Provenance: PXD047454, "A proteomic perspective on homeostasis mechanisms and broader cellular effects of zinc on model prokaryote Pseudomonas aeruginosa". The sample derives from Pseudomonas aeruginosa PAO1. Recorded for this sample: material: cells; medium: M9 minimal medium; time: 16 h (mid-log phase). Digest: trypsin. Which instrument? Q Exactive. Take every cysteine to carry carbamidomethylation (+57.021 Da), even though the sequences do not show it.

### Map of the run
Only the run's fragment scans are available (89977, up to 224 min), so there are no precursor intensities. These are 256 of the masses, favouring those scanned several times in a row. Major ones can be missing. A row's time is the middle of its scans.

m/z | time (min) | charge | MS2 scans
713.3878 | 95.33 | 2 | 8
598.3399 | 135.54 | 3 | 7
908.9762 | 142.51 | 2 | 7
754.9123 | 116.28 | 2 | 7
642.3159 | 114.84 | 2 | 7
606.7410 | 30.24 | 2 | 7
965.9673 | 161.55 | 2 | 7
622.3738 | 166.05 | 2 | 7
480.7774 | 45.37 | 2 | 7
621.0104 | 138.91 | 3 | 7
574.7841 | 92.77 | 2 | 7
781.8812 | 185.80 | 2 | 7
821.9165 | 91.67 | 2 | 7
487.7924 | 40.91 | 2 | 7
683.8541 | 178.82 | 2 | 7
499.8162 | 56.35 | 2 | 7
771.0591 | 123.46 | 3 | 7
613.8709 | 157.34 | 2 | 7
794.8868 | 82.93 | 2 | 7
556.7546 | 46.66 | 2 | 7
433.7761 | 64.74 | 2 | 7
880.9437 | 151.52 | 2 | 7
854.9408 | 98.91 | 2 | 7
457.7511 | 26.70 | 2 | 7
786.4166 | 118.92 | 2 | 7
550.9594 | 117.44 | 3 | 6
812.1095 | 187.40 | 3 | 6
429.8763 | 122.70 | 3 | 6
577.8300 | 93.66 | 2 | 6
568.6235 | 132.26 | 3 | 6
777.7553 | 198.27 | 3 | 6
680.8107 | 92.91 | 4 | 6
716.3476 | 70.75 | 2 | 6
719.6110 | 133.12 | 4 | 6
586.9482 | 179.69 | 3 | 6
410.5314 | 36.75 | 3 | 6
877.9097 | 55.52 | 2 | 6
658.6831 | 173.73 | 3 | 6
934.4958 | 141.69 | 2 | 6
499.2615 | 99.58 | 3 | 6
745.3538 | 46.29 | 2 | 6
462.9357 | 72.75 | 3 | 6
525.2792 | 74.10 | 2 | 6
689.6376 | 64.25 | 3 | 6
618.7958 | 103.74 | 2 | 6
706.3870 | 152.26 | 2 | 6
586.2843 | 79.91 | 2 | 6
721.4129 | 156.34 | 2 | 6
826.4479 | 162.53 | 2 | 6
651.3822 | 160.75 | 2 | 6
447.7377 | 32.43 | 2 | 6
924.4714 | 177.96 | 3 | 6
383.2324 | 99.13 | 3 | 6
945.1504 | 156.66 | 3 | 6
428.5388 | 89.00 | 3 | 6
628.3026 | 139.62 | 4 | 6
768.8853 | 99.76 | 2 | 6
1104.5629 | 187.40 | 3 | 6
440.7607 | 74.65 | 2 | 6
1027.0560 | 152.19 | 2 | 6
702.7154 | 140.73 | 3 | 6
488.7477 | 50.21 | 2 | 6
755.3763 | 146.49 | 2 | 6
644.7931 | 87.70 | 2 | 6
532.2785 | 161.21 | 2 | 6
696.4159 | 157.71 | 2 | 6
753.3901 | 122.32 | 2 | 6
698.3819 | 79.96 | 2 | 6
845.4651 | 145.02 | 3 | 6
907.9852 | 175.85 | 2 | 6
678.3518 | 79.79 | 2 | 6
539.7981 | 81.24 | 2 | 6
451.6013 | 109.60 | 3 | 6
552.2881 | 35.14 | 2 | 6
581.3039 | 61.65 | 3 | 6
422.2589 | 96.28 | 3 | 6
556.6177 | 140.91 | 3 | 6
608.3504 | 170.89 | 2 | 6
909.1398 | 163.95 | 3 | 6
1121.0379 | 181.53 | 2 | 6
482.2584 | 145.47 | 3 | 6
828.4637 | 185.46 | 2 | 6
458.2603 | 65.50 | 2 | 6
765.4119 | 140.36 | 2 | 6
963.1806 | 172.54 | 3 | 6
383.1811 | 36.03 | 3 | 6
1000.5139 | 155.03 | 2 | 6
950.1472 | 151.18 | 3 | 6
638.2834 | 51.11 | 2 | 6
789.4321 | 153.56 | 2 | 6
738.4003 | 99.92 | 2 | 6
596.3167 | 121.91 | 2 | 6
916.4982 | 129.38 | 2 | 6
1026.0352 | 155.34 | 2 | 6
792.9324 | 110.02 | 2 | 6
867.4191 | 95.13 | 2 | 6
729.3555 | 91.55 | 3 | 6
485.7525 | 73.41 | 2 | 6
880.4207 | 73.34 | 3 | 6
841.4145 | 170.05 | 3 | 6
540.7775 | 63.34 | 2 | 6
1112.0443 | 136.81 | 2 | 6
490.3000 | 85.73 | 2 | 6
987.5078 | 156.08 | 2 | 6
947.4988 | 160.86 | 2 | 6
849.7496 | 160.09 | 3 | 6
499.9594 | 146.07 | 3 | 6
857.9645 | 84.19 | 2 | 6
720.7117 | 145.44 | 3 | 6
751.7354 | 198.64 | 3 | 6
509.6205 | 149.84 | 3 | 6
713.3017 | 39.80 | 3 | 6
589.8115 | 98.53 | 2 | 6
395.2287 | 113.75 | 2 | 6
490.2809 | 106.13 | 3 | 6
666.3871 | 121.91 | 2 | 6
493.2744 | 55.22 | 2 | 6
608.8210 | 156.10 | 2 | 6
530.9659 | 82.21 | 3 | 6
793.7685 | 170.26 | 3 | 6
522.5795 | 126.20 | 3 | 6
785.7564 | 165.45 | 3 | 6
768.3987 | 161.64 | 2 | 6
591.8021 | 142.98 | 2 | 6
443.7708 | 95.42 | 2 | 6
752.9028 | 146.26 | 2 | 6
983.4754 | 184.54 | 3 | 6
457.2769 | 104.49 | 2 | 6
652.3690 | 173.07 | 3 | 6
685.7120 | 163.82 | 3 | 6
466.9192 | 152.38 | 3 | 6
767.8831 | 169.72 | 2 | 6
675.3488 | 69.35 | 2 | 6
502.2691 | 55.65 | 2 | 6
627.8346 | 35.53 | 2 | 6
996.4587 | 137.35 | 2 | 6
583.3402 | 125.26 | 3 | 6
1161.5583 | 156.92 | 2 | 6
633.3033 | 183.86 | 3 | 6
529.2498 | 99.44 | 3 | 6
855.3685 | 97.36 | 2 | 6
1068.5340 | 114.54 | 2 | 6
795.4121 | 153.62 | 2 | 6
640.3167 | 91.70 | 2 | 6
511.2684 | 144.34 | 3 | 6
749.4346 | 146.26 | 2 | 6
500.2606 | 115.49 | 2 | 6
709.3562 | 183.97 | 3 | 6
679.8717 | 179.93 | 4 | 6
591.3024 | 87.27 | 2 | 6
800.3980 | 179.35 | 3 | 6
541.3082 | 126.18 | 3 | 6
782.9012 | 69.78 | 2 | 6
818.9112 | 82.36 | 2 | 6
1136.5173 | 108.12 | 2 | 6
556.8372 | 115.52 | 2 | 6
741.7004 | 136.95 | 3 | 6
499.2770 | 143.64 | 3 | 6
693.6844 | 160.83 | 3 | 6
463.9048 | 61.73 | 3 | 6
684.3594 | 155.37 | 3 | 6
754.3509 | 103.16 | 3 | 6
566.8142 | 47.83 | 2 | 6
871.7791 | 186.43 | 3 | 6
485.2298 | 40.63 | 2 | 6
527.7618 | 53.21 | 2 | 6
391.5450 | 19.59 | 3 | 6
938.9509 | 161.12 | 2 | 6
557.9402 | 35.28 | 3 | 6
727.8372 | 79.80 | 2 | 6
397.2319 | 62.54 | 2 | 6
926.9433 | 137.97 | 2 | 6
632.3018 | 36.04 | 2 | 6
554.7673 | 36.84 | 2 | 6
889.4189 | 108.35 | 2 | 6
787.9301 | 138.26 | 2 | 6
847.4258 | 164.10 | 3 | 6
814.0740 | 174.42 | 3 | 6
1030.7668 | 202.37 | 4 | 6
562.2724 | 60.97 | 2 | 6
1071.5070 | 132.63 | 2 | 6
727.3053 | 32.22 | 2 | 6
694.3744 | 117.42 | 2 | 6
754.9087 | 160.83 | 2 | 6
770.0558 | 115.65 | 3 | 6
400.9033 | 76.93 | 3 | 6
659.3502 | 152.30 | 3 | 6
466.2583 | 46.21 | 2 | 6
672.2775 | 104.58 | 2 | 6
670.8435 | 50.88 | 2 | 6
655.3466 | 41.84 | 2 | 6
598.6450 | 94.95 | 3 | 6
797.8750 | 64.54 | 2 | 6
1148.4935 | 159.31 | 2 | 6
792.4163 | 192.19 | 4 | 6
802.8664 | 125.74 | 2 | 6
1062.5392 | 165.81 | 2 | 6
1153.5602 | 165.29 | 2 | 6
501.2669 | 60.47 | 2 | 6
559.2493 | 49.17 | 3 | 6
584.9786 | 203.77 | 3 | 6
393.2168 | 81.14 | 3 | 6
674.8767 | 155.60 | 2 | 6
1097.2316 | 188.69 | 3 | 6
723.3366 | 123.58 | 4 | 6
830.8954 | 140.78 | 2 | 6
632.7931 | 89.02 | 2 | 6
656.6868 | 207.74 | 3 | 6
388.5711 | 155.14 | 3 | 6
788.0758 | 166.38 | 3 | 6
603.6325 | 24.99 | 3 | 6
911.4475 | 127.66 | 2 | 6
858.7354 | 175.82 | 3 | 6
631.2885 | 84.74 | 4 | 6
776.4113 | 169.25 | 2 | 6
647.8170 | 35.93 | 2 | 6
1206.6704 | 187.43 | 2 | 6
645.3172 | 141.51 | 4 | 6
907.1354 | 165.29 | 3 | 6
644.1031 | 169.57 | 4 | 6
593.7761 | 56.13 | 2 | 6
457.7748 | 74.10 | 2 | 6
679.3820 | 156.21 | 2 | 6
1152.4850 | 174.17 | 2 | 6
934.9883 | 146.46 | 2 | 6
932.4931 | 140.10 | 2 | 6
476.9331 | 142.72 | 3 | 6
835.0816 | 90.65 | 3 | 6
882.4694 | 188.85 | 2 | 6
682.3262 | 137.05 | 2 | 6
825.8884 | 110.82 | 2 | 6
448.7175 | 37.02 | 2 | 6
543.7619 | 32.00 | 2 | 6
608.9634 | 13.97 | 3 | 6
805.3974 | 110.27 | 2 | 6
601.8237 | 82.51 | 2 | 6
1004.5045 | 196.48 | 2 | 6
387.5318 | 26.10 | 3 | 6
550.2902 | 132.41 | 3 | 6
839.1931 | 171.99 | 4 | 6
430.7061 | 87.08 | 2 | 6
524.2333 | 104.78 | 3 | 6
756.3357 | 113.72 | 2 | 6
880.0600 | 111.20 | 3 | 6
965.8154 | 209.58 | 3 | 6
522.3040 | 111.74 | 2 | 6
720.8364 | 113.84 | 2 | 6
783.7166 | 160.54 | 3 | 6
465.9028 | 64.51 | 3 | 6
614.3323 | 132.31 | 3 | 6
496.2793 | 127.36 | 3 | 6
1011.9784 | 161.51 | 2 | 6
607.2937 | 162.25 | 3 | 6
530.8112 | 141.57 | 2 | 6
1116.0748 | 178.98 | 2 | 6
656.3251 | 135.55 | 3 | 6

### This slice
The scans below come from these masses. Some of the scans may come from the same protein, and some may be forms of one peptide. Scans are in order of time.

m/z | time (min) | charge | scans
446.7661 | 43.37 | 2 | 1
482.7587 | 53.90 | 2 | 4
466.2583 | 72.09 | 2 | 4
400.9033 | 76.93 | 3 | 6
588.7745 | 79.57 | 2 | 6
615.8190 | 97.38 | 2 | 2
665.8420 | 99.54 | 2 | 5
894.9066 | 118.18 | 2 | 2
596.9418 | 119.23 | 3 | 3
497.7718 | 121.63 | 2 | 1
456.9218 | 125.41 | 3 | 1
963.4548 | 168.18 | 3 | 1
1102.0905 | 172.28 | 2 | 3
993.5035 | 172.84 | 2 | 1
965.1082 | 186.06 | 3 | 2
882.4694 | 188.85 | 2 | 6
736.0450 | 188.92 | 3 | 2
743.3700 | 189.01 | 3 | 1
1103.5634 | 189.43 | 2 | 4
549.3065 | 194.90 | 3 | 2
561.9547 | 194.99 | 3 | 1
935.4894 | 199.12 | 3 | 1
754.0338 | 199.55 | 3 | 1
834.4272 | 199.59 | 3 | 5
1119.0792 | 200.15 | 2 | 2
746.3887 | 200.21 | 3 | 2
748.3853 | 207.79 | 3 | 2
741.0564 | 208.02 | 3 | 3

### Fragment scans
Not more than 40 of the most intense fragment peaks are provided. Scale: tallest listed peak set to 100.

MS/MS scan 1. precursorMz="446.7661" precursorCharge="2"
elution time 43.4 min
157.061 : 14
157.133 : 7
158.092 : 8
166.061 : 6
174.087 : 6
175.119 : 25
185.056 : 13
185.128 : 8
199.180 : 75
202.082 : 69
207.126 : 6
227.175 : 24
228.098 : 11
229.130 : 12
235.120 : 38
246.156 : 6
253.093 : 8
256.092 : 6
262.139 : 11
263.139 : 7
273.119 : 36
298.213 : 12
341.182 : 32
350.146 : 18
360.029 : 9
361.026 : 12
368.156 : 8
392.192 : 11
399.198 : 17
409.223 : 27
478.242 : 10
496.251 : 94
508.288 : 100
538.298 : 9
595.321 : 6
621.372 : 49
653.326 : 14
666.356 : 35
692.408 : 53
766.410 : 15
Matched peaks: {"262.139": "y2 +DK", "399.198": "y3 +H", "496.251": "y4 +P", "595.321": "y5 +V", "666.356": "y6 +A", "227.175": "b2 +LI", "298.213": "b3 +A", "478.242": "y4-H2O", "199.180": "a2", "350.146": "internal-PHD"}
Suggested sequence: LIAVPHDK [98%]
Protein: Inorganic pyrophosphatase (ppa, Q9HWZ6)
Likely also present: SNAIVYAR (2+, m/z 447.25): y1 175.119, b2 202.082, y2 246.156, b3 273.119, y3 409.223, y4 508.288, y5 621.372, y6 692.408

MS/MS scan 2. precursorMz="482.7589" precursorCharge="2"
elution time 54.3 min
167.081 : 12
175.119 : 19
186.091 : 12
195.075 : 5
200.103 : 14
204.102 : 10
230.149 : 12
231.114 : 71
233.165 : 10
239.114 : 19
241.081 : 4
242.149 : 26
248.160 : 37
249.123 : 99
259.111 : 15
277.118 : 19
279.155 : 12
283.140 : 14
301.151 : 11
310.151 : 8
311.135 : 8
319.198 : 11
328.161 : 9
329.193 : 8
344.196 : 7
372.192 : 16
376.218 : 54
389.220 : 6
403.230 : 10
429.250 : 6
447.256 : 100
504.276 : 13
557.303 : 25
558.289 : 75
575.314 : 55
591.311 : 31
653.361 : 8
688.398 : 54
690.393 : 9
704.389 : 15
Matched peaks: {"248.160": "y2 +TK", "319.198": "y3 +A", "376.218": "y4 +G", "447.256": "y5 +A", "575.314": "y6 +Q", "688.398": "y7 +L", "277.118": "b2 +EF", "230.149": "y2-H2O", "557.303": "y6-H2O", "558.289": "y6-NH3", "279.155": "y6-H2O^2+", "259.111": "b2-H2O", "372.192": "b3-H2O", "249.123": "a2", "200.103": "internal-QA", "242.149": "internal-LQ", "301.151": "internal-AGAT", "328.161": "internal-QAGA", "389.220": "internal-FLQ"}
Suggested sequence: EFLQAGATK [99%]
Protein: DNA-directed RNA polymerase subunit beta (rpoB, Q51561)

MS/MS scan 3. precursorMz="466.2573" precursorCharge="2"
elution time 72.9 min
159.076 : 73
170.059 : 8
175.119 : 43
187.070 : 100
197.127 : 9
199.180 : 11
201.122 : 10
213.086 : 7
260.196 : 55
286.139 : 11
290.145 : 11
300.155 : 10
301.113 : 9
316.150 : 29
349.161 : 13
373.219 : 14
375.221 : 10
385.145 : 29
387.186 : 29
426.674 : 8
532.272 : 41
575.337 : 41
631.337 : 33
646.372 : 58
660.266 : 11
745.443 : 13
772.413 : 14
Matched peaks: {"260.196": "y2 +IK", "375.221": "y3 +D", "575.337": "y5 +SI", "646.372": "y6 +A", "745.443": "y7 +V", "373.219": "y7^2+", "187.070": "b2 +GE", "286.139": "b3 +V", "159.076": "a2", "201.122": "internal-SI", "300.155": "internal-EVA", "316.150": "internal-SID", "387.186": "internal-EVAS"}
Suggested sequence: GEVASIDIK [99%]
Protein: DNA-directed RNA polymerase subunit beta (rpoB, Q51561)

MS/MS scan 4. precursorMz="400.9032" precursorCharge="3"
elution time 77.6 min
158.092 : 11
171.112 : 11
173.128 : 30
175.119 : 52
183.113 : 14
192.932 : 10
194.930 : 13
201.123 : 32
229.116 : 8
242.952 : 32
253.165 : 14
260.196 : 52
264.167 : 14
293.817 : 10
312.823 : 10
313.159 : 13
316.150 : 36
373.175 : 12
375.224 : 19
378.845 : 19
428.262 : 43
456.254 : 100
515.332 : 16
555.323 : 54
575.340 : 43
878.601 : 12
Against scan 3, the neutral mass is about 269.19 Da heavier. Recurring here: that scan's y2, y3 and y5. Shifted by that mass: that scan's b2 to 456.254 (b4 here), b3 to 555.323 (b5 here).
Matched peaks: {"260.196": "y2 +IK", "375.224": "y3 +D", "575.340": "y5 +SI", "456.254": "b4", "555.323": "b5 +V", "253.165": "b2-NH3", "428.262": "a4", "171.112": "internal-VA", "173.128": "internal-SI-CO", "183.113": "internal-SI-H2O", "201.123": "internal-SI", "229.116": "internal-EV", "316.150": "internal-SID"}
Suggested sequence: LRGEVASIDIK [99%]
Protein: DNA-directed RNA polymerase subunit beta (rpoB, Q51561)

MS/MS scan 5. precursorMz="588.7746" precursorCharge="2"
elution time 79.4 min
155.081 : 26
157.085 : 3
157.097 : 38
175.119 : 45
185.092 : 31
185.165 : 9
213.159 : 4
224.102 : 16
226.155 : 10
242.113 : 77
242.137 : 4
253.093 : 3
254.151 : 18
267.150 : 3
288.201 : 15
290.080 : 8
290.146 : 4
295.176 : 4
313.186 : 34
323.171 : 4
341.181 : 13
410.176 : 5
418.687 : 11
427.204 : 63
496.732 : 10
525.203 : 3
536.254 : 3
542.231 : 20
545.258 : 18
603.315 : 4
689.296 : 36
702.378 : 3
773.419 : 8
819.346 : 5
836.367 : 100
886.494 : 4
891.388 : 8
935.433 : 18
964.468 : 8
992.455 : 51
Matched peaks: {"175.119": "y1 +R", "290.146": "y2 +D", "427.204": "y3 +H", "542.231": "y4 +D", "689.296": "y5 +F", "836.367": "y6 +F", "418.687": "y6^2+", "935.433": "y7 +V", "992.455": "y8 +G", "496.732": "y8^2+", "545.258": "y9^2+ +P", "185.092": "b2 +SP", "242.113": "b3 +G", "341.181": "b4 +V", "410.176": "y3-NH3", "525.203": "y4-NH3", "819.346": "y6-NH3", "536.254": "y9-H2O^2+", "224.102": "b3-H2O", "323.171": "b4-H2O", "157.097": "a2", "313.186": "a4", "155.081": "internal-PG", "253.093": "internal-DH", "254.151": "internal-PGV"}
Suggested sequence: SPGVFFDHDR [99%]
Protein: DNA-directed RNA polymerase subunit beta (rpoB, Q51561)

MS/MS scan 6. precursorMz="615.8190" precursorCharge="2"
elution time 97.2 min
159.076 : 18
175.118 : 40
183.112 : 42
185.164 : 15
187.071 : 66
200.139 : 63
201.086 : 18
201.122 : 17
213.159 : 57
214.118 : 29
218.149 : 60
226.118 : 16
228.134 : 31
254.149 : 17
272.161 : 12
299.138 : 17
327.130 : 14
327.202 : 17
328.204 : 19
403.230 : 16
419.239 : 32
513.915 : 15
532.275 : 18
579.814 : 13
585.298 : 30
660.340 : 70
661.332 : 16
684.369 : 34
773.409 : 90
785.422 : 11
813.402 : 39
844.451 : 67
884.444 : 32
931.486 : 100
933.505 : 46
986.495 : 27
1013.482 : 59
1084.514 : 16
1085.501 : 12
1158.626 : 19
Matched peaks: {"175.118": "y1 +R", "403.230": "y3 +VE", "532.275": "y4 +E", "660.340": "y5 +Q", "773.409": "y6 +I", "844.451": "y7 +A", "931.486": "y8 +S", "187.071": "b2 +GE", "159.076": "a2", "272.161": "a3"}
Suggested sequence: GELSAIQEVER [99%]
Protein: Orotate phosphoribosyltransferase (pyrE, P50587)

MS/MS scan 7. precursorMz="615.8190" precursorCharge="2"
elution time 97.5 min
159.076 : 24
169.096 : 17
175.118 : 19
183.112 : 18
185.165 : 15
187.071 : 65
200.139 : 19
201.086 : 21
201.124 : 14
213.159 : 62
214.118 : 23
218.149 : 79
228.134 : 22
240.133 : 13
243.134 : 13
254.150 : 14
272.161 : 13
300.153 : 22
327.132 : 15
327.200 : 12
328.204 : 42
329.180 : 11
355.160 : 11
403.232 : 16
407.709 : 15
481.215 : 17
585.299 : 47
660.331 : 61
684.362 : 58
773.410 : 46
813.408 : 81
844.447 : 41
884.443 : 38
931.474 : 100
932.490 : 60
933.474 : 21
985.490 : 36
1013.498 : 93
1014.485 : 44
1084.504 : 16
Same precursor as scan 6 and at about the same time. Recurring here: that scan's b2, y1, y3, y5, y6, y7 and y8.
Matched peaks: {"175.118": "y1 +R", "403.232": "y3 +VE", "660.331": "y5 +QE", "773.410": "y6 +I", "844.447": "y7 +A", "931.474": "y8 +S", "187.071": "b2 +GE", "300.153": "b3 +L", "159.076": "a2", "272.161": "a3"}
Suggested sequence: GELSAIQEVER [99%]
Protein: Orotate phosphoribosyltransferase (pyrE, P50587)

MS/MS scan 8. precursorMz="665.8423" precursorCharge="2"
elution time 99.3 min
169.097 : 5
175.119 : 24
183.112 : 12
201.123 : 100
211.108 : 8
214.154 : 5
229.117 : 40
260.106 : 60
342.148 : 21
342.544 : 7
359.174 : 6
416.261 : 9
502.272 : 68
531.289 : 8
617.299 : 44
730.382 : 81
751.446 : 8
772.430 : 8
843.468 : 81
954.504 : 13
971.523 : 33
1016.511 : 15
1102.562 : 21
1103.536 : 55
Matched peaks: {"175.119": "y1 +R", "502.272": "y5", "617.299": "y6 +D", "730.382": "y7 +I", "843.468": "y8 +I", "971.523": "y9 +Q", "1102.562": "y10 +M", "229.117": "b2 +EV", "954.504": "y9-NH3", "211.108": "b2-H2O", "342.148": "b3-H2O", "201.123": "a2", "260.106": "internal-MQ", "359.174": "internal-VMQ"}
Suggested sequence: EVMQIIDAQGAR [99%]
Protein: Orotate phosphoribosyltransferase (pyrE, P50587)
Likely also present: DLSDEQIDQLR (2+, m/z 666.32): y3 416.261, y4 531.289, y6 772.430, y9 1103.536

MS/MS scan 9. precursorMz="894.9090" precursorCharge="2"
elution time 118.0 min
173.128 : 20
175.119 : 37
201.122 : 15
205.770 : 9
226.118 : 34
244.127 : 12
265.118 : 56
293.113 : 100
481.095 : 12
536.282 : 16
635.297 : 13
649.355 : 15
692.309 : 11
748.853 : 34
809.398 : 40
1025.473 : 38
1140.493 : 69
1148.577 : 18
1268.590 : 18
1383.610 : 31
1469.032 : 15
Matched peaks: {"175.119": "y1 +R", "536.282": "y4 +FVD", "649.355": "y5 +L", "809.398": "y6 +C", "1025.473": "y8 +TD", "1140.493": "y9 +D", "1268.590": "y10 +K", "1383.610": "y11 +D", "692.309": "y11^2+", "748.853": "y12^2+ +I", "293.113": "b2 +YE", "265.118": "a2", "244.127": "internal-DK"}
Suggested sequence: YEIDKDTDCLFVDR [99%]
Protein: Inorganic pyrophosphatase (ppa, Q9HWZ6)

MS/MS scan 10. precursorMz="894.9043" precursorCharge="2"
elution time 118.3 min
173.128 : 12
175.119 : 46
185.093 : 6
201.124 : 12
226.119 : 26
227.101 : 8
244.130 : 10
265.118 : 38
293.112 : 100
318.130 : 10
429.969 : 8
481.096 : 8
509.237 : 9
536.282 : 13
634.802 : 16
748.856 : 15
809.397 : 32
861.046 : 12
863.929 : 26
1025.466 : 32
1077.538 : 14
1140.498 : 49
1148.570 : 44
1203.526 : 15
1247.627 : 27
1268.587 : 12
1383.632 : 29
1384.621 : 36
The same precursor as scan 9 and at about the same time. Shared peaks include scan 9's y1, y4, y6, y8, y9, y10, y11 and y12^2+.
Matched peaks: {"175.119": "y1 +R", "536.282": "y4 +FVD", "809.397": "y6 +CL", "1025.466": "y8 +TD", "1140.498": "y9 +D", "1268.587": "y10 +K", "634.802": "y10^2+", "1383.632": "y11 +D", "748.856": "y12^2+ +I", "293.112": "b2 +YE", "265.118": "a2", "244.130": "internal-DK"}
Suggested sequence: YEIDKDTDCLFVDR [99%]
Protein: Inorganic pyrophosphatase (ppa, Q9HWZ6)

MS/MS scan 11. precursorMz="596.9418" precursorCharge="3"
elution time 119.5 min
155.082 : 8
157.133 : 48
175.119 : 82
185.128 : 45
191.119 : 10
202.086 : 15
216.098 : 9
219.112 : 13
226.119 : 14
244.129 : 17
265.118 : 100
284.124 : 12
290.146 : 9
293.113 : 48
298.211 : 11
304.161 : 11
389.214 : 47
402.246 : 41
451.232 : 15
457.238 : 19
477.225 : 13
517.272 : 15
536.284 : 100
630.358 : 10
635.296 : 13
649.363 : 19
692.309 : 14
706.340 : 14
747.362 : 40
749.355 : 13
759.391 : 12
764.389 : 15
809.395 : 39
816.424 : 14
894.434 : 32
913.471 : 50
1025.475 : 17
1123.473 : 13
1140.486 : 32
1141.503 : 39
Same neutral mass as scan 9, in a different charge state. Shared peaks include scan 9's b2, y1, y4, y5, y6, y8, y9 and y11^2+.
Matched peaks: {"175.119": "y1 +R", "290.146": "y2 +D", "389.214": "y3 +V", "536.284": "y4 +F", "649.363": "y5 +L", "809.395": "y6 +C", "1025.475": "y8 +TD", "1140.486": "y9 +D", "692.309": "y11^2+ +DK", "293.113": "b2 +YE", "1123.473": "y9-NH3", "265.118": "a2", "244.129": "internal-DK"}
Suggested sequence: YEIDKDTDCLFVDR [99%]
Protein: Inorganic pyrophosphatase (ppa, Q9HWZ6)
Likely also present: AIQEAFSQPGELDINR (3+, m/z 596.64): b2 185.128, y3 402.246, y4 517.272, y5 630.358, b7 747.362, y7 816.424, y8 913.471

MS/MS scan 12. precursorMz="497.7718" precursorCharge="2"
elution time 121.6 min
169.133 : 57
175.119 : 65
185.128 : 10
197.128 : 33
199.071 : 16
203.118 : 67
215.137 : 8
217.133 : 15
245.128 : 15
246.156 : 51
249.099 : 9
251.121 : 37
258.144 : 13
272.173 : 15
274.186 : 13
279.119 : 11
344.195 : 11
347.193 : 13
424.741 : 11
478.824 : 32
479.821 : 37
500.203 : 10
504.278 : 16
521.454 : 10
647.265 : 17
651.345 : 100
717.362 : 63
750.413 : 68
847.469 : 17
Matched peaks: {"175.119": "y1 +R", "504.278": "y4 +TVE", "651.345": "y5 +F", "750.413": "y6 +V", "847.469": "y7 +P", "245.128": "b2 +FP", "344.195": "b3 +V", "217.133": "a2"}
Suggested sequence: FPVFTVER [99%]
Protein: 3-octaprenyl-4-hydroxybenzoate carboxy-lyase (ubiD, Q9HTV3)

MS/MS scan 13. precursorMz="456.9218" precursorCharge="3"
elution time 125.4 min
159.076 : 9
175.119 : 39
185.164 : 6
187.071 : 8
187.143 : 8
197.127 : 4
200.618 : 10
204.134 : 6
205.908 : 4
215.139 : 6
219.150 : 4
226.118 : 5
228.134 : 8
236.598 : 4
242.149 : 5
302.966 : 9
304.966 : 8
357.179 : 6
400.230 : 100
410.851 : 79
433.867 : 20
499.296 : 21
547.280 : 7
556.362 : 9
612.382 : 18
Matched peaks: {"175.119": "y1 +R", "400.230": "y3 +PQ", "200.618": "y3^2+", "499.296": "y4 +V", "612.382": "y5 +L", "187.071": "b2 +GE", "159.076": "a2", "187.143": "internal-TL-CO", "197.127": "internal-VP", "215.139": "internal-TL", "226.118": "internal-PQ", "228.134": "internal-LN"}
Suggested sequence: GETLNLELVPQR [90%]
Protein: DNA-directed RNA polymerase subunit beta (rpoB, Q51561)

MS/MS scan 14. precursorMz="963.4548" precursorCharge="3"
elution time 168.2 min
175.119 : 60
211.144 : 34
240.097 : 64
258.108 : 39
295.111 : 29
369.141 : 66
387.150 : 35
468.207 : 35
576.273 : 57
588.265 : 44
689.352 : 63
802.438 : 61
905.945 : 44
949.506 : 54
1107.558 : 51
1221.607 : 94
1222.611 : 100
Matched peaks: {"175.119": "y1 +R", "576.273": "y5", "689.352": "y6 +I", "802.438": "y7 +I", "949.506": "y8 +F", "1221.607": "y11 +NGT", "258.108": "b2 +EQ", "387.150": "b3 +E", "240.097": "b2-H2O", "369.141": "b3-H2O", "468.207": "b4-H2O", "211.144": "internal-IP", "295.111": "internal-YM", "588.265": "internal-PLM[+15.9949]TE", "1222.611": "y11 isotope"}
Suggested sequence: EQEVYMGEIPLM[+15.9949]TENGTFIINGTER selected as M+1 [45%]; else EQEVYM[+15.9949]GEIPLMTENGTFIINGTER selected as M+1 [40%]
Protein: DNA-directed RNA polymerase subunit beta (rpoB, Q51561)

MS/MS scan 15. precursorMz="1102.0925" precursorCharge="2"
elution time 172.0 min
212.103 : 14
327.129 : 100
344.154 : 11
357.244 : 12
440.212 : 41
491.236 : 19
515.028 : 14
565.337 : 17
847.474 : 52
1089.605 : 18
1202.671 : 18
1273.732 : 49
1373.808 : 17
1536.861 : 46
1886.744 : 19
Matched peaks: {"357.244": "y3 +PIK", "565.337": "y5 +HA", "847.474": "y8 +PAN", "1089.605": "y10 +EI", "1202.671": "y11 +I", "1273.732": "y12 +A", "440.212": "b4", "212.103": "internal-PN", "327.129": "internal-PND", "491.236": "internal-PANHA"}
Suggested sequence: DLPNDIYVAIEIPANHAPIK [90%]
Protein: Inorganic pyrophosphatase (ppa, Q9HWZ6)

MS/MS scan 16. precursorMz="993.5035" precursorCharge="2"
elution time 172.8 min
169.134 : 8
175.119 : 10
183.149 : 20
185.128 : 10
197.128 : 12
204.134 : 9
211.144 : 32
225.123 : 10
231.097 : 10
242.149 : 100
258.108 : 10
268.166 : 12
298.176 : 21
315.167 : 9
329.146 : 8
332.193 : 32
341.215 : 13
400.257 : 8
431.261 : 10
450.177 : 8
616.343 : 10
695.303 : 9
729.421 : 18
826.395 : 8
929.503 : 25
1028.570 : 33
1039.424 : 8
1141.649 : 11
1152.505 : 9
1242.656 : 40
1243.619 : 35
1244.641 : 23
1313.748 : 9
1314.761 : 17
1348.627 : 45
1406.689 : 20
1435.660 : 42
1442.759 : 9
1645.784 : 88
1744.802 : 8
Matched peaks: {"175.119": "y1 +R", "450.177": "y3 +CD", "1039.424": "y8", "1152.505": "y9 +L", "1348.627": "y11 +PV", "1435.660": "y12 +S", "1645.784": "y14 +PI", "242.149": "b2 +IQ", "341.215": "b3 +V", "225.123": "b2-NH3", "169.134": "internal-VP-CO", "183.149": "internal-PI-CO", "197.128": "internal-VP", "211.144": "internal-PI", "231.097": "internal-TE", "298.176": "internal-PIS"}
Suggested sequence: IQVPISPVLEMTEVCDR [99%]
Protein: 3-octaprenyl-4-hydroxybenzoate carboxy-lyase (ubiD, Q9HTV3)

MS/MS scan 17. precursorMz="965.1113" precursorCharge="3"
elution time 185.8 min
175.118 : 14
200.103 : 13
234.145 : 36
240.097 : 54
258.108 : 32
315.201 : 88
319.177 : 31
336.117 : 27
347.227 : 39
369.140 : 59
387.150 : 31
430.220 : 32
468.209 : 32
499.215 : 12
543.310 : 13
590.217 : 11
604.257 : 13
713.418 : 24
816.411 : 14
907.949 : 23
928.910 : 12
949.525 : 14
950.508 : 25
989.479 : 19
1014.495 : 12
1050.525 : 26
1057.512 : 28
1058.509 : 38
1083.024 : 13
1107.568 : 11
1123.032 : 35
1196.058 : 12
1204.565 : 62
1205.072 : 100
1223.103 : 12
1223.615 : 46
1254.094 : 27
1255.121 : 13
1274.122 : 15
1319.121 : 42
Matched peaks: {"175.118": "y1 +R", "1107.568": "y10", "1057.512": "y19^2+", "1123.032": "y20^2+ +M", "1204.565": "y21^2+ +Y", "1254.094": "y22^2+ +V", "258.108": "b2 +EQ", "387.150": "b3 +E", "1196.058": "y21-NH3^2+", "240.097": "b2-H2O", "369.140": "b3-H2O", "468.209": "b4-H2O", "1205.072": "y21^2+ isotope"}
Suggested sequence: EQEVYMGEIPLMTENGTFIINGTER plus a sodium ion in place of a proton (+21.982 Da), site not determined [40%]; else something unlisted [60%]
Protein: DNA-directed RNA polymerase subunit beta (rpoB, Q51561), if the peptide is right

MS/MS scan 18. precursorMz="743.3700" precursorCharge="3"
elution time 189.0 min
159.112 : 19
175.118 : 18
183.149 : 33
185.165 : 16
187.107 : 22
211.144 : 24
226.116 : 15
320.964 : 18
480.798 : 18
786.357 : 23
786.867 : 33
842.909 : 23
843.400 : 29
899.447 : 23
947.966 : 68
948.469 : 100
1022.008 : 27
Matched peaks: {"175.118": "y1 +R", "786.357": "y14^2+", "899.447": "y16^2+ +II", "947.966": "y17^2+ +P", "187.107": "b2 +SV", "159.112": "a2", "948.469": "y17^2+ isotope"}
Suggested sequence: SVFPIISYSGNAALEYVGYR with a sodium ion in place of a proton (+21.982 Da); the site is not settled [40%]; else something unlisted [60%]
Protein: DNA-directed RNA polymerase subunit beta (rpoB, Q51561), if the peptide is right

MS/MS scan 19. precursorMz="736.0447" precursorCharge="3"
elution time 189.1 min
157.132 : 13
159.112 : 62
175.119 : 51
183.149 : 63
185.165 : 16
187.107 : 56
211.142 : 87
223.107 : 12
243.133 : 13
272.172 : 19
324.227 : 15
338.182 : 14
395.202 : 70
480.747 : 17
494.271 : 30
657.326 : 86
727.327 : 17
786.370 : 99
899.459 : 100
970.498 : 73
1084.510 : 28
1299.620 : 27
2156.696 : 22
Matched peaks: {"175.119": "y1 +R", "338.182": "y2 +Y", "395.202": "y3 +G", "494.271": "y4 +V", "657.326": "y5 +Y", "786.370": "y6 +E", "899.459": "y7 +L", "970.498": "y8 +A", "1299.620": "y12", "187.107": "b2 +SV", "159.112": "a2", "183.149": "internal-PI-CO", "211.142": "internal-PI", "243.133": "internal-LE", "324.227": "internal-PII"}
Suggested sequence: SVFPIISYSGNAALEYVGYR [99%]
Protein: DNA-directed RNA polymerase subunit beta (rpoB, Q51561)

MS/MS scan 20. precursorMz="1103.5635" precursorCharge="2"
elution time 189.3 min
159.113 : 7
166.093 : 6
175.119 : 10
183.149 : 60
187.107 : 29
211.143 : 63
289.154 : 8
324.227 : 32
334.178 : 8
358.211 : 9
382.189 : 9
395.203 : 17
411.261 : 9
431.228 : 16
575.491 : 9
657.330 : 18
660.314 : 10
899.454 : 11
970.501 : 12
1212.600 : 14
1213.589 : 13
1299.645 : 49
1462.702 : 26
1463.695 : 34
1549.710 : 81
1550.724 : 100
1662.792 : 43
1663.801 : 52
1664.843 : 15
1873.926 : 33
Same neutral mass as scan 19, at another charge and at about the same time. The peaks in common include scan 19's b2, y1, y3, y5, y7, y8 and y12.
Matched peaks: {"175.119": "y1 +R", "395.203": "y3 +GY", "657.330": "y5 +YV", "899.454": "y7 +LE", "970.501": "y8 +A", "1212.600": "y11 +GNA", "1299.645": "y12 +S", "1462.702": "y13 +Y", "1549.710": "y14 +S", "1662.792": "y15 +I", "187.107": "b2 +SV", "334.178": "b3 +F", "431.228": "b4 +P", "159.113": "a2", "183.149": "internal-PI-CO", "211.143": "internal-PI", "324.227": "internal-PII", "358.211": "internal-FPI", "411.261": "internal-PIIS", "1463.695": "y13 isotope", "1550.724": "y14 isotope", "1663.801": "y15 isotope"}
Suggested sequence: SVFPIISYSGNAALEYVGYR [99%]
Protein: DNA-directed RNA polymerase subunit beta (rpoB, Q51561)

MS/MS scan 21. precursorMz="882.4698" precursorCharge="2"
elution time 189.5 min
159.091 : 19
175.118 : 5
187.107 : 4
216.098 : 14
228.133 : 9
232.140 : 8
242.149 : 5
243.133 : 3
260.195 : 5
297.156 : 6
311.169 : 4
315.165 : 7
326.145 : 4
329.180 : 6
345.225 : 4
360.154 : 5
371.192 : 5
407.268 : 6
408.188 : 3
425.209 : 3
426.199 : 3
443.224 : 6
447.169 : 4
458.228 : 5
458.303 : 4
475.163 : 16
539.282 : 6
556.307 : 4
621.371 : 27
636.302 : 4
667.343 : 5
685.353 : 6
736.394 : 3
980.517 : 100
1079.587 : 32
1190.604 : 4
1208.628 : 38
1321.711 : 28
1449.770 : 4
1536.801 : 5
Matched peaks: {"175.118": "y1 +R", "232.140": "y2 +G", "345.225": "y3 +I", "458.303": "y4 +L", "621.371": "y5 +Y", "736.394": "y6 +D", "980.517": "y8 +PF", "1079.587": "y9 +V", "1208.628": "y10 +E", "1321.711": "y11 +L", "1449.770": "y12 +Q", "1536.801": "y13 +S", "228.133": "b3 +AGV", "315.165": "b4 +S", "443.224": "b5 +Q", "556.307": "b6 +L", "685.353": "b7 +E", "297.156": "b4-H2O", "425.209": "b5-H2O", "426.199": "b5-NH3", "539.282": "b6-NH3", "667.343": "b7-H2O", "187.107": "internal-VS", "216.098": "internal-SQ", "242.149": "internal-QL", "243.133": "internal-LE", "311.169": "internal-SQL-H2O", "329.180": "internal-SQL", "360.154": "internal-PFD", "371.192": "internal-QLE", "636.302": "internal-PFDYL"}
Suggested sequence: AGVSQLEVPFDYLIGR [99%]
Protein: DNA-directed RNA polymerase subunit beta (rpoB, Q51561)

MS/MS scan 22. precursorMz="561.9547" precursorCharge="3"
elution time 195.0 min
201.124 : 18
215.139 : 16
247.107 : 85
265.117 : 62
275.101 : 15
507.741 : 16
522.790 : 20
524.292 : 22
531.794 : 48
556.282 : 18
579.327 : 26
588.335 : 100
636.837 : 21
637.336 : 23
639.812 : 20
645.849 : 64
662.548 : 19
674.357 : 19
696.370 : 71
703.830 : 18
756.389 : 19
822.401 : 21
Matched peaks: {"531.794": "y9^2+", "588.335": "y10^2+ +L", "645.849": "y11^2+ +D", "696.370": "y12^2+ +T", "522.790": "y9-H2O^2+", "579.327": "y10-H2O^2+", "636.837": "y11-H2O^2+", "637.336": "y11-NH3^2+", "275.101": "b2-H2O", "265.117": "a2", "556.282": "prec-NH3^3+"}
Suggested sequence: EYTDLPALLLEQIK and a calcium ion in place of two protons (+37.947 Da), position not fixed by the fragments [25%]; else something unlisted [75%]
Protein: Inorganic pyrophosphatase (ppa, Q9HWZ6), if the peptide is right

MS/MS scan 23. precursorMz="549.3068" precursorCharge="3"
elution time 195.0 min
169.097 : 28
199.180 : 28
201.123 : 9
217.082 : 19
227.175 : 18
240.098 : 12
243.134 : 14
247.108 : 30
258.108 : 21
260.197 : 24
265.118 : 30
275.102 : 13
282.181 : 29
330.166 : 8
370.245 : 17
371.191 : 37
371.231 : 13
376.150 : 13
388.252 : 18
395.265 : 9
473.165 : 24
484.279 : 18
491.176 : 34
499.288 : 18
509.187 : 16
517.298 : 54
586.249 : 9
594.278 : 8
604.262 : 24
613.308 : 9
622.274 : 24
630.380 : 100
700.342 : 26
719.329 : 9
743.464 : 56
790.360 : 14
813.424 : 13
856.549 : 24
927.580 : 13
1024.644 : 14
Matched peaks: {"260.197": "y2 +IK", "388.252": "y3 +Q", "517.298": "y4 +E", "630.380": "y5 +L", "743.464": "y6 +L", "856.549": "y7 +L", "927.580": "y8 +A", "1024.644": "y9 +P", "509.187": "b4", "622.274": "b5 +L", "719.329": "b6 +P", "790.360": "b7 +A", "370.245": "y3-H2O", "371.231": "y3-NH3", "499.288": "y4-H2O", "275.102": "b2-H2O", "376.150": "b3-H2O", "491.176": "b4-H2O", "604.262": "b5-H2O", "265.118": "a2", "594.278": "a5", "169.097": "internal-PA", "199.180": "internal-LL-CO", "217.082": "internal-TD", "227.175": "internal-LL", "240.098": "internal-EQ-H2O", "243.134": "internal-LE", "258.108": "internal-EQ", "282.181": "internal-LPA", "330.166": "internal-TDL", "371.191": "internal-LEQ", "395.265": "internal-LPAL", "484.279": "internal-LLEQ"}
Suggested sequence: EYTDLPALLLEQIK [99%]
Protein: Inorganic pyrophosphatase (ppa, Q9HWZ6)

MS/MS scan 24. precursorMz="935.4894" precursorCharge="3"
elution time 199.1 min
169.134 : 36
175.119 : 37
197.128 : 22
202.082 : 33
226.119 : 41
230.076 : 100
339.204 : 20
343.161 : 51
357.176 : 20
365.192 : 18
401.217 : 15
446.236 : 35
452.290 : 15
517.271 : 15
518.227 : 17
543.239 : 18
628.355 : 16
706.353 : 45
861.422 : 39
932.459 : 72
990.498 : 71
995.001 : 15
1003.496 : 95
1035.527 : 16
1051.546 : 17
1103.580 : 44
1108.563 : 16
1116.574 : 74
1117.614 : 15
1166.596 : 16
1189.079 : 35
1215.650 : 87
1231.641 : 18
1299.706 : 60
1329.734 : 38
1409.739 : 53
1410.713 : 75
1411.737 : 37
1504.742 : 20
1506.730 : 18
Matched peaks: {"175.119": "y1 +R", "401.217": "y3 +PE", "706.353": "y6 +FGT", "990.498": "y9 +GNL", "1103.580": "y10 +L", "1299.706": "y12 +PV", "226.119": "b3 +GPA", "339.204": "b4 +L", "452.290": "b5 +L", "1504.742": "b14", "518.227": "internal-PTGFD"}
Suggested sequence: GPALLFEKPTGFDMPVLGNLFGTPER selected as M+1 [90%]
Protein: 3-octaprenyl-4-hydroxybenzoate carboxy-lyase (ubiD, Q9HTV3)

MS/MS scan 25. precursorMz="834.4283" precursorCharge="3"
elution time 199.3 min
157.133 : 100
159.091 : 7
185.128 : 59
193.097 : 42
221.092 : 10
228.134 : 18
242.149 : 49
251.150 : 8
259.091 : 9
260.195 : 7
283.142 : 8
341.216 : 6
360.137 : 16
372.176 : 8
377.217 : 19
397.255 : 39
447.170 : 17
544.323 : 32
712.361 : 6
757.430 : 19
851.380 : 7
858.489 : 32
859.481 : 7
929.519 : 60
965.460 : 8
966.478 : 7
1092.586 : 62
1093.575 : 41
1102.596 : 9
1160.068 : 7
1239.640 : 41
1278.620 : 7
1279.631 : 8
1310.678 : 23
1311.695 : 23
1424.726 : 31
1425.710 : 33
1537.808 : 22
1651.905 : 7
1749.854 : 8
Matched peaks: {"260.195": "y2 +IK", "397.255": "y3 +H", "544.323": "y4 +F", "757.430": "y6 +NV", "858.489": "y7 +T", "929.519": "y8 +A", "1092.586": "y9 +Y", "1239.640": "y10 +F", "1310.678": "y11 +A", "1424.726": "y12 +N", "1537.808": "y13 +L", "185.128": "b2 +AL", "242.149": "b3 +G", "851.380": "b8", "157.133": "a2", "193.097": "internal-GY-CO", "221.092": "internal-GY", "228.134": "internal-LN", "251.150": "internal-HI", "259.091": "internal-EE", "341.216": "internal-ILN", "360.137": "internal-TEE", "372.176": "internal-EEI", "447.170": "internal-STEE"}
Suggested sequence: ALGYSTEEILNAFYATNVFHIK [99%]
Protein: DNA-directed RNA polymerase subunit beta (rpoB, Q51561)

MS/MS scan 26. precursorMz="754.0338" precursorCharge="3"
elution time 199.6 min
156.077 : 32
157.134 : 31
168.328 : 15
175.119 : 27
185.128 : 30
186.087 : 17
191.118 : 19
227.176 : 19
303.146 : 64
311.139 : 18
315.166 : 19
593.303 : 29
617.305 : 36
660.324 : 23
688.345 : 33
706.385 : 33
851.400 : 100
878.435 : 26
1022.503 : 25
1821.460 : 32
Compared with scan 25, the neutral mass is about 241.18 Da lighter. Recurring here: that scan's b2. Moved by the same mass: scan 25's y3 to 156.077 (y1 here), y4 to 303.146 (y2 here), y7 to 617.305 (y5 here), y8 to 688.345 (y6 here), y9 to 851.400 (y7 here).
Matched peaks: {"156.077": "y1 +H", "303.146": "y2 +F", "617.305": "y5 +TNV", "688.345": "y6 +A", "851.400": "y7 +Y", "185.128": "b2 +AL", "593.303": "b6", "157.134": "a2", "186.087": "internal-NA", "227.176": "internal-IL", "311.139": "internal-FY", "315.166": "internal-TNV"}
Suggested sequence: ALGYSTEEILNAFYATNVFH [90%]
Protein: DNA-directed RNA polymerase subunit beta (rpoB, Q51561)

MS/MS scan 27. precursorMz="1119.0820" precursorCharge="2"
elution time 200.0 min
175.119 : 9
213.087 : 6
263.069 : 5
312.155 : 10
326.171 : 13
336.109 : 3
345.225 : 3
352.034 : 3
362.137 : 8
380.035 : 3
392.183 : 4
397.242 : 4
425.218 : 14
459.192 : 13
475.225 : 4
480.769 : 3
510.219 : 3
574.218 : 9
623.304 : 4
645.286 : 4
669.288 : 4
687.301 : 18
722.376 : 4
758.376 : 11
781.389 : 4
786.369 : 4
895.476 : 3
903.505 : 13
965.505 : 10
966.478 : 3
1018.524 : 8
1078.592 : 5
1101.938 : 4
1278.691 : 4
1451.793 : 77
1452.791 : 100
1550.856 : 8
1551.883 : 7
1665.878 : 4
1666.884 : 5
Matched peaks: {"175.119": "y1 +R", "425.218": "y3 +SY", "781.389": "y6 +QLD", "965.505": "y8 +AI", "1078.592": "y9 +L", "1451.793": "y12 +PYL", "1550.856": "y13 +V", "1665.878": "y14 +D", "326.171": "b3 +LPD", "687.301": "b6 +VM[+15.9949]D", "786.369": "b7 +V", "623.304": "b6-CH4SO", "669.288": "b6-H2O", "722.376": "b7-CH4SO", "758.376": "a7", "213.087": "internal-PD", "263.069": "internal-M[+15.9949]D", "312.155": "internal-PDV", "362.137": "internal-DVM[+15.9949]", "459.192": "internal-PDVM[+15.9949]", "574.218": "internal-PDVM[+15.9949]D", "1452.791": "y12 isotope", "1666.884": "y14 isotope"}
Suggested sequence: LPDVM[+15.9949]DVPYLLAIQLDSYR [99%]
Protein: DNA-directed RNA polymerase subunit beta (rpoB, Q51561)

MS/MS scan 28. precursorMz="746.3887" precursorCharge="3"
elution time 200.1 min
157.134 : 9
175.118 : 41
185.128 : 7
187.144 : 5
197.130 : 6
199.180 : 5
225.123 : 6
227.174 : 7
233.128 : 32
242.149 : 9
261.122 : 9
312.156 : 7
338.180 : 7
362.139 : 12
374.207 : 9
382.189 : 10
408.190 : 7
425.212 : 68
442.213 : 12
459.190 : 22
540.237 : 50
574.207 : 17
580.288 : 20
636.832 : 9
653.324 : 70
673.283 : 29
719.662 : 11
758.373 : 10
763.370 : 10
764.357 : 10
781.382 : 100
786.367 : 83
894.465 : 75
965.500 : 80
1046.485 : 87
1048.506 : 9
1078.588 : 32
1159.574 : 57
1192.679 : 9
The same neutral mass as scan 27, at another charge and at about the same time. Recurring here: that scan's b7, y1, y3, y6, y8 and y9.
Matched peaks: {"175.118": "y1 +R", "338.180": "y2 +Y", "425.212": "y3 +S", "540.237": "y4 +D", "653.324": "y5 +L", "781.382": "y6 +Q", "894.465": "y7 +I", "965.500": "y8 +A", "1078.588": "y9 +L", "786.367": "b7", "1046.485": "b9 +PY", "1159.574": "b10 +L", "408.190": "y3-NH3", "763.370": "y6-H2O", "764.357": "y6-NH3", "382.189": "y6-H2O^2+", "758.373": "a7", "157.134": "internal-LA-CO", "185.128": "internal-LA", "197.130": "internal-VP", "199.180": "internal-LL-CO", "227.174": "internal-LL", "233.128": "internal-PY-CO", "242.149": "internal-IQ", "261.122": "internal-PY", "312.156": "internal-PDV", "362.139": "internal-DVM[+15.9949]", "374.207": "internal-PYL", "459.190": "internal-PDVM[+15.9949]", "673.283": "internal-PDVM[+15.9949]DV"}
Suggested sequence: LPDVM[+15.9949]DVPYLLAIQLDSYR [99%]
Protein: DNA-directed RNA polymerase subunit beta (rpoB, Q51561)

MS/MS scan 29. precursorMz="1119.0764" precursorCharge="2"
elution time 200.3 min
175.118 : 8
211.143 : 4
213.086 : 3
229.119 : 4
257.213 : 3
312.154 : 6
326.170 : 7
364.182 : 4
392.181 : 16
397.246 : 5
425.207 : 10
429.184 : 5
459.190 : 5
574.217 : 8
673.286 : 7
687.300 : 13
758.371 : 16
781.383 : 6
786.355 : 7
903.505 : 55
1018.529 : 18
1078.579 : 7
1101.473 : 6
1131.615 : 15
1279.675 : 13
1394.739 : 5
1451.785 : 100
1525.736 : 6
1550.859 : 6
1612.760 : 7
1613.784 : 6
The same neutral mass as scan 28, in a different charge state and at about the same time. The peaks in common include that scan's b7, y1, y3, y6 and y9.
Matched peaks: {"175.118": "y1 +R", "425.207": "y3 +SY", "781.383": "y6 +QLD", "1078.579": "y9 +LAI", "1451.785": "y12 +PYL", "1550.859": "y13 +V", "211.143": "b2 +LP", "326.170": "b3 +D", "687.300": "b6 +VM[+15.9949]D", "786.355": "b7 +V", "758.371": "a7", "213.086": "internal-PD", "229.119": "internal-LD", "312.154": "internal-PDV", "459.190": "internal-PDVM[+15.9949]", "574.217": "internal-PDVM[+15.9949]D", "673.286": "internal-PDVM[+15.9949]DV"}
Suggested sequence: LPDVM[+15.9949]DVPYLLAIQLDSYR [90%]
Protein: DNA-directed RNA polymerase subunit beta (rpoB, Q51561)

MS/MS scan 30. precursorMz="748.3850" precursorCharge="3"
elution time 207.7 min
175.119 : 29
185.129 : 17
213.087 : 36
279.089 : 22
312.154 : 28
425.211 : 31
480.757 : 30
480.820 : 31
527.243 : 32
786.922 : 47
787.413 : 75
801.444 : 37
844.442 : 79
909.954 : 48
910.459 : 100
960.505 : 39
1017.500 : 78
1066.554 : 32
Matched peaks: none
Suggested sequence: not identified

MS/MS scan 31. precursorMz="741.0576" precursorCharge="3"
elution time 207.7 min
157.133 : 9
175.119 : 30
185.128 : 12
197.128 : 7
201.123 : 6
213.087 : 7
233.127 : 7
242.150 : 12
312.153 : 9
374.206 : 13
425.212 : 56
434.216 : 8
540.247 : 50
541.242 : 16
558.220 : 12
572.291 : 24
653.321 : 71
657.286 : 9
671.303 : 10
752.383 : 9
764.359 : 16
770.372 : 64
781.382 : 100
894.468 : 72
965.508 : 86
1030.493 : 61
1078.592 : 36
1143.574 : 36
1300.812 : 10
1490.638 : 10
Compared with scan 29, this peptide measures about 15.99 Da lighter. The peaks in common include that scan's y1, y3, y6 and y9. Shifted by that mass: that scan's b6 to 671.303, b7 to 770.372.
Matched peaks: {"175.119": "y1 +R", "425.212": "y3 +SY", "540.247": "y4 +D", "653.321": "y5 +L", "781.382": "y6 +Q", "894.468": "y7 +I", "965.508": "y8 +A", "1078.592": "y9 +L", "671.303": "b6", "770.372": "b7 +V", "1030.493": "b9 +PY", "1143.574": "b10 +L", "764.359": "y6-NH3", "157.133": "internal-LA-CO", "185.128": "internal-LA", "197.128": "internal-VP", "213.087": "internal-PD", "242.150": "internal-IQ", "312.153": "internal-PDV", "374.206": "internal-PYL", "558.220": "internal-PDVMD", "657.286": "internal-PDVMDV"}
Suggested sequence: LPDVMDVPYLLAIQLDSYR [99%]
Protein: DNA-directed RNA polymerase subunit beta (rpoB, Q51561)

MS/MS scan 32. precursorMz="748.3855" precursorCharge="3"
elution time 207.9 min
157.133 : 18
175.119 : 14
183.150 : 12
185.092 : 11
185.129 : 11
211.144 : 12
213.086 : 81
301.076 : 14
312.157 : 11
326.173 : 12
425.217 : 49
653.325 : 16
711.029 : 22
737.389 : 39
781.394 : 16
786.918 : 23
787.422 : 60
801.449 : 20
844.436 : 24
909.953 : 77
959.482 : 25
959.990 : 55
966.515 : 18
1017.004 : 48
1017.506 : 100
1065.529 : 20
Matched peaks: none
Suggested sequence: no confident match

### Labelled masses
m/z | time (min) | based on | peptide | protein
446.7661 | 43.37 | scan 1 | LIAVPHDK | ppa
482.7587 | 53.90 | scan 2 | EFLQAGATK | rpoB
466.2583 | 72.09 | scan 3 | GEVASIDIK | rpoB
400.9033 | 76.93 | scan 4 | LRGEVASIDIK | rpoB
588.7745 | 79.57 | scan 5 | SPGVFFDHDR | rpoB
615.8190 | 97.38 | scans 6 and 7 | GELSAIQEVER | pyrE
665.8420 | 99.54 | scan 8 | EVMQIIDAQGAR | pyrE
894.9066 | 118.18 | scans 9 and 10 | YEIDKDTDCLFVDR | ppa
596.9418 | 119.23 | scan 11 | YEIDKDTDCLFVDR | ppa
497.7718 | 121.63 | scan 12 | FPVFTVER | ubiD
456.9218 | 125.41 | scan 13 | GETLNLELVPQR | rpoB
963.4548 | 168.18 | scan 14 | EQEVYMGEIPLM[+15.9949]TENGTFIINGTER selected as M+1 (site uncertain) | rpoB
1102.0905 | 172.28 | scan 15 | DLPNDIYVAIEIPANHAPIK | ppa
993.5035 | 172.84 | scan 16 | IQVPISPVLEMTEVCDR | ubiD
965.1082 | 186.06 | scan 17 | EQEVYMGEIPLMTENGTFIINGTER, carrying a sodium ion in place of a proton (+21.982 Da) at an undetermined site (only a guess) | rpoB, if the peptide is right
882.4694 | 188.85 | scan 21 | AGVSQLEVPFDYLIGR | rpoB
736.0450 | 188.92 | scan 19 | SVFPIISYSGNAALEYVGYR | rpoB
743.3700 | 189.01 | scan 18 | SVFPIISYSGNAALEYVGYR + a sodium ion in place of a proton (+21.982 Da) (site open) (only a guess) | rpoB, if the peptide is right
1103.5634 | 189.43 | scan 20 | SVFPIISYSGNAALEYVGYR | rpoB
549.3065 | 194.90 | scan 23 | EYTDLPALLLEQIK | ppa
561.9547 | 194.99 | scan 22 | EYTDLPALLLEQIK, carrying a calcium ion in place of two protons (+37.947 Da) at an undetermined site (only a guess) | ppa, if the peptide is right
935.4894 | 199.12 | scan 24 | GPALLFEKPTGFDMPVLGNLFGTPER selected as M+1 | ubiD
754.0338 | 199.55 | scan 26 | ALGYSTEEILNAFYATNVFH | rpoB
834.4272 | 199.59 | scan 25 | ALGYSTEEILNAFYATNVFHIK | rpoB
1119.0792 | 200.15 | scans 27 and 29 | LPDVM[+15.9949]DVPYLLAIQLDSYR | rpoB
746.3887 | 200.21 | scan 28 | LPDVM[+15.9949]DVPYLLAIQLDSYR | rpoB
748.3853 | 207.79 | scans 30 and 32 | unknown | -
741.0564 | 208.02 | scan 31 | LPDVMDVPYLLAIQLDSYR | rpoB

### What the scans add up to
- Scans 1, 9, 10, 11, 15 and 23: 4 peptides of Inorganic pyrophosphatase (ppa, Q9HWZ6). These scans cover residues 11-44, 106-113 and 123-136 of its 175 residues. Scan 22 may belong here too.
- Scans 2, 3, 4, 5, 13, 14, 19, 20, 21, 25, 26, 27, 28, 29 and 31: 11 peptides of DNA-directed RNA polymerase subunit beta (rpoB, Q51561). These scans cover residues 18-45, 59-78, 123-147, 156-165, 216-260 and 285-300 of its 1357 residues. Scans 17 and 18 may belong here too.
- Scans 6, 7 and 8: 2 peptides of Orotate phosphoribosyltransferase (pyrE, P50587). These scans cover residues 135-146 and 162-172 of its 213 residues.
- Scans 12, 16 and 24: 3 peptides of 3-octaprenyl-4-hydroxybenzoate carboxy-lyase (ubiD, Q9HTV3). These scans cover residues 22-38, 44-69 and 298-305 of its 488 residues.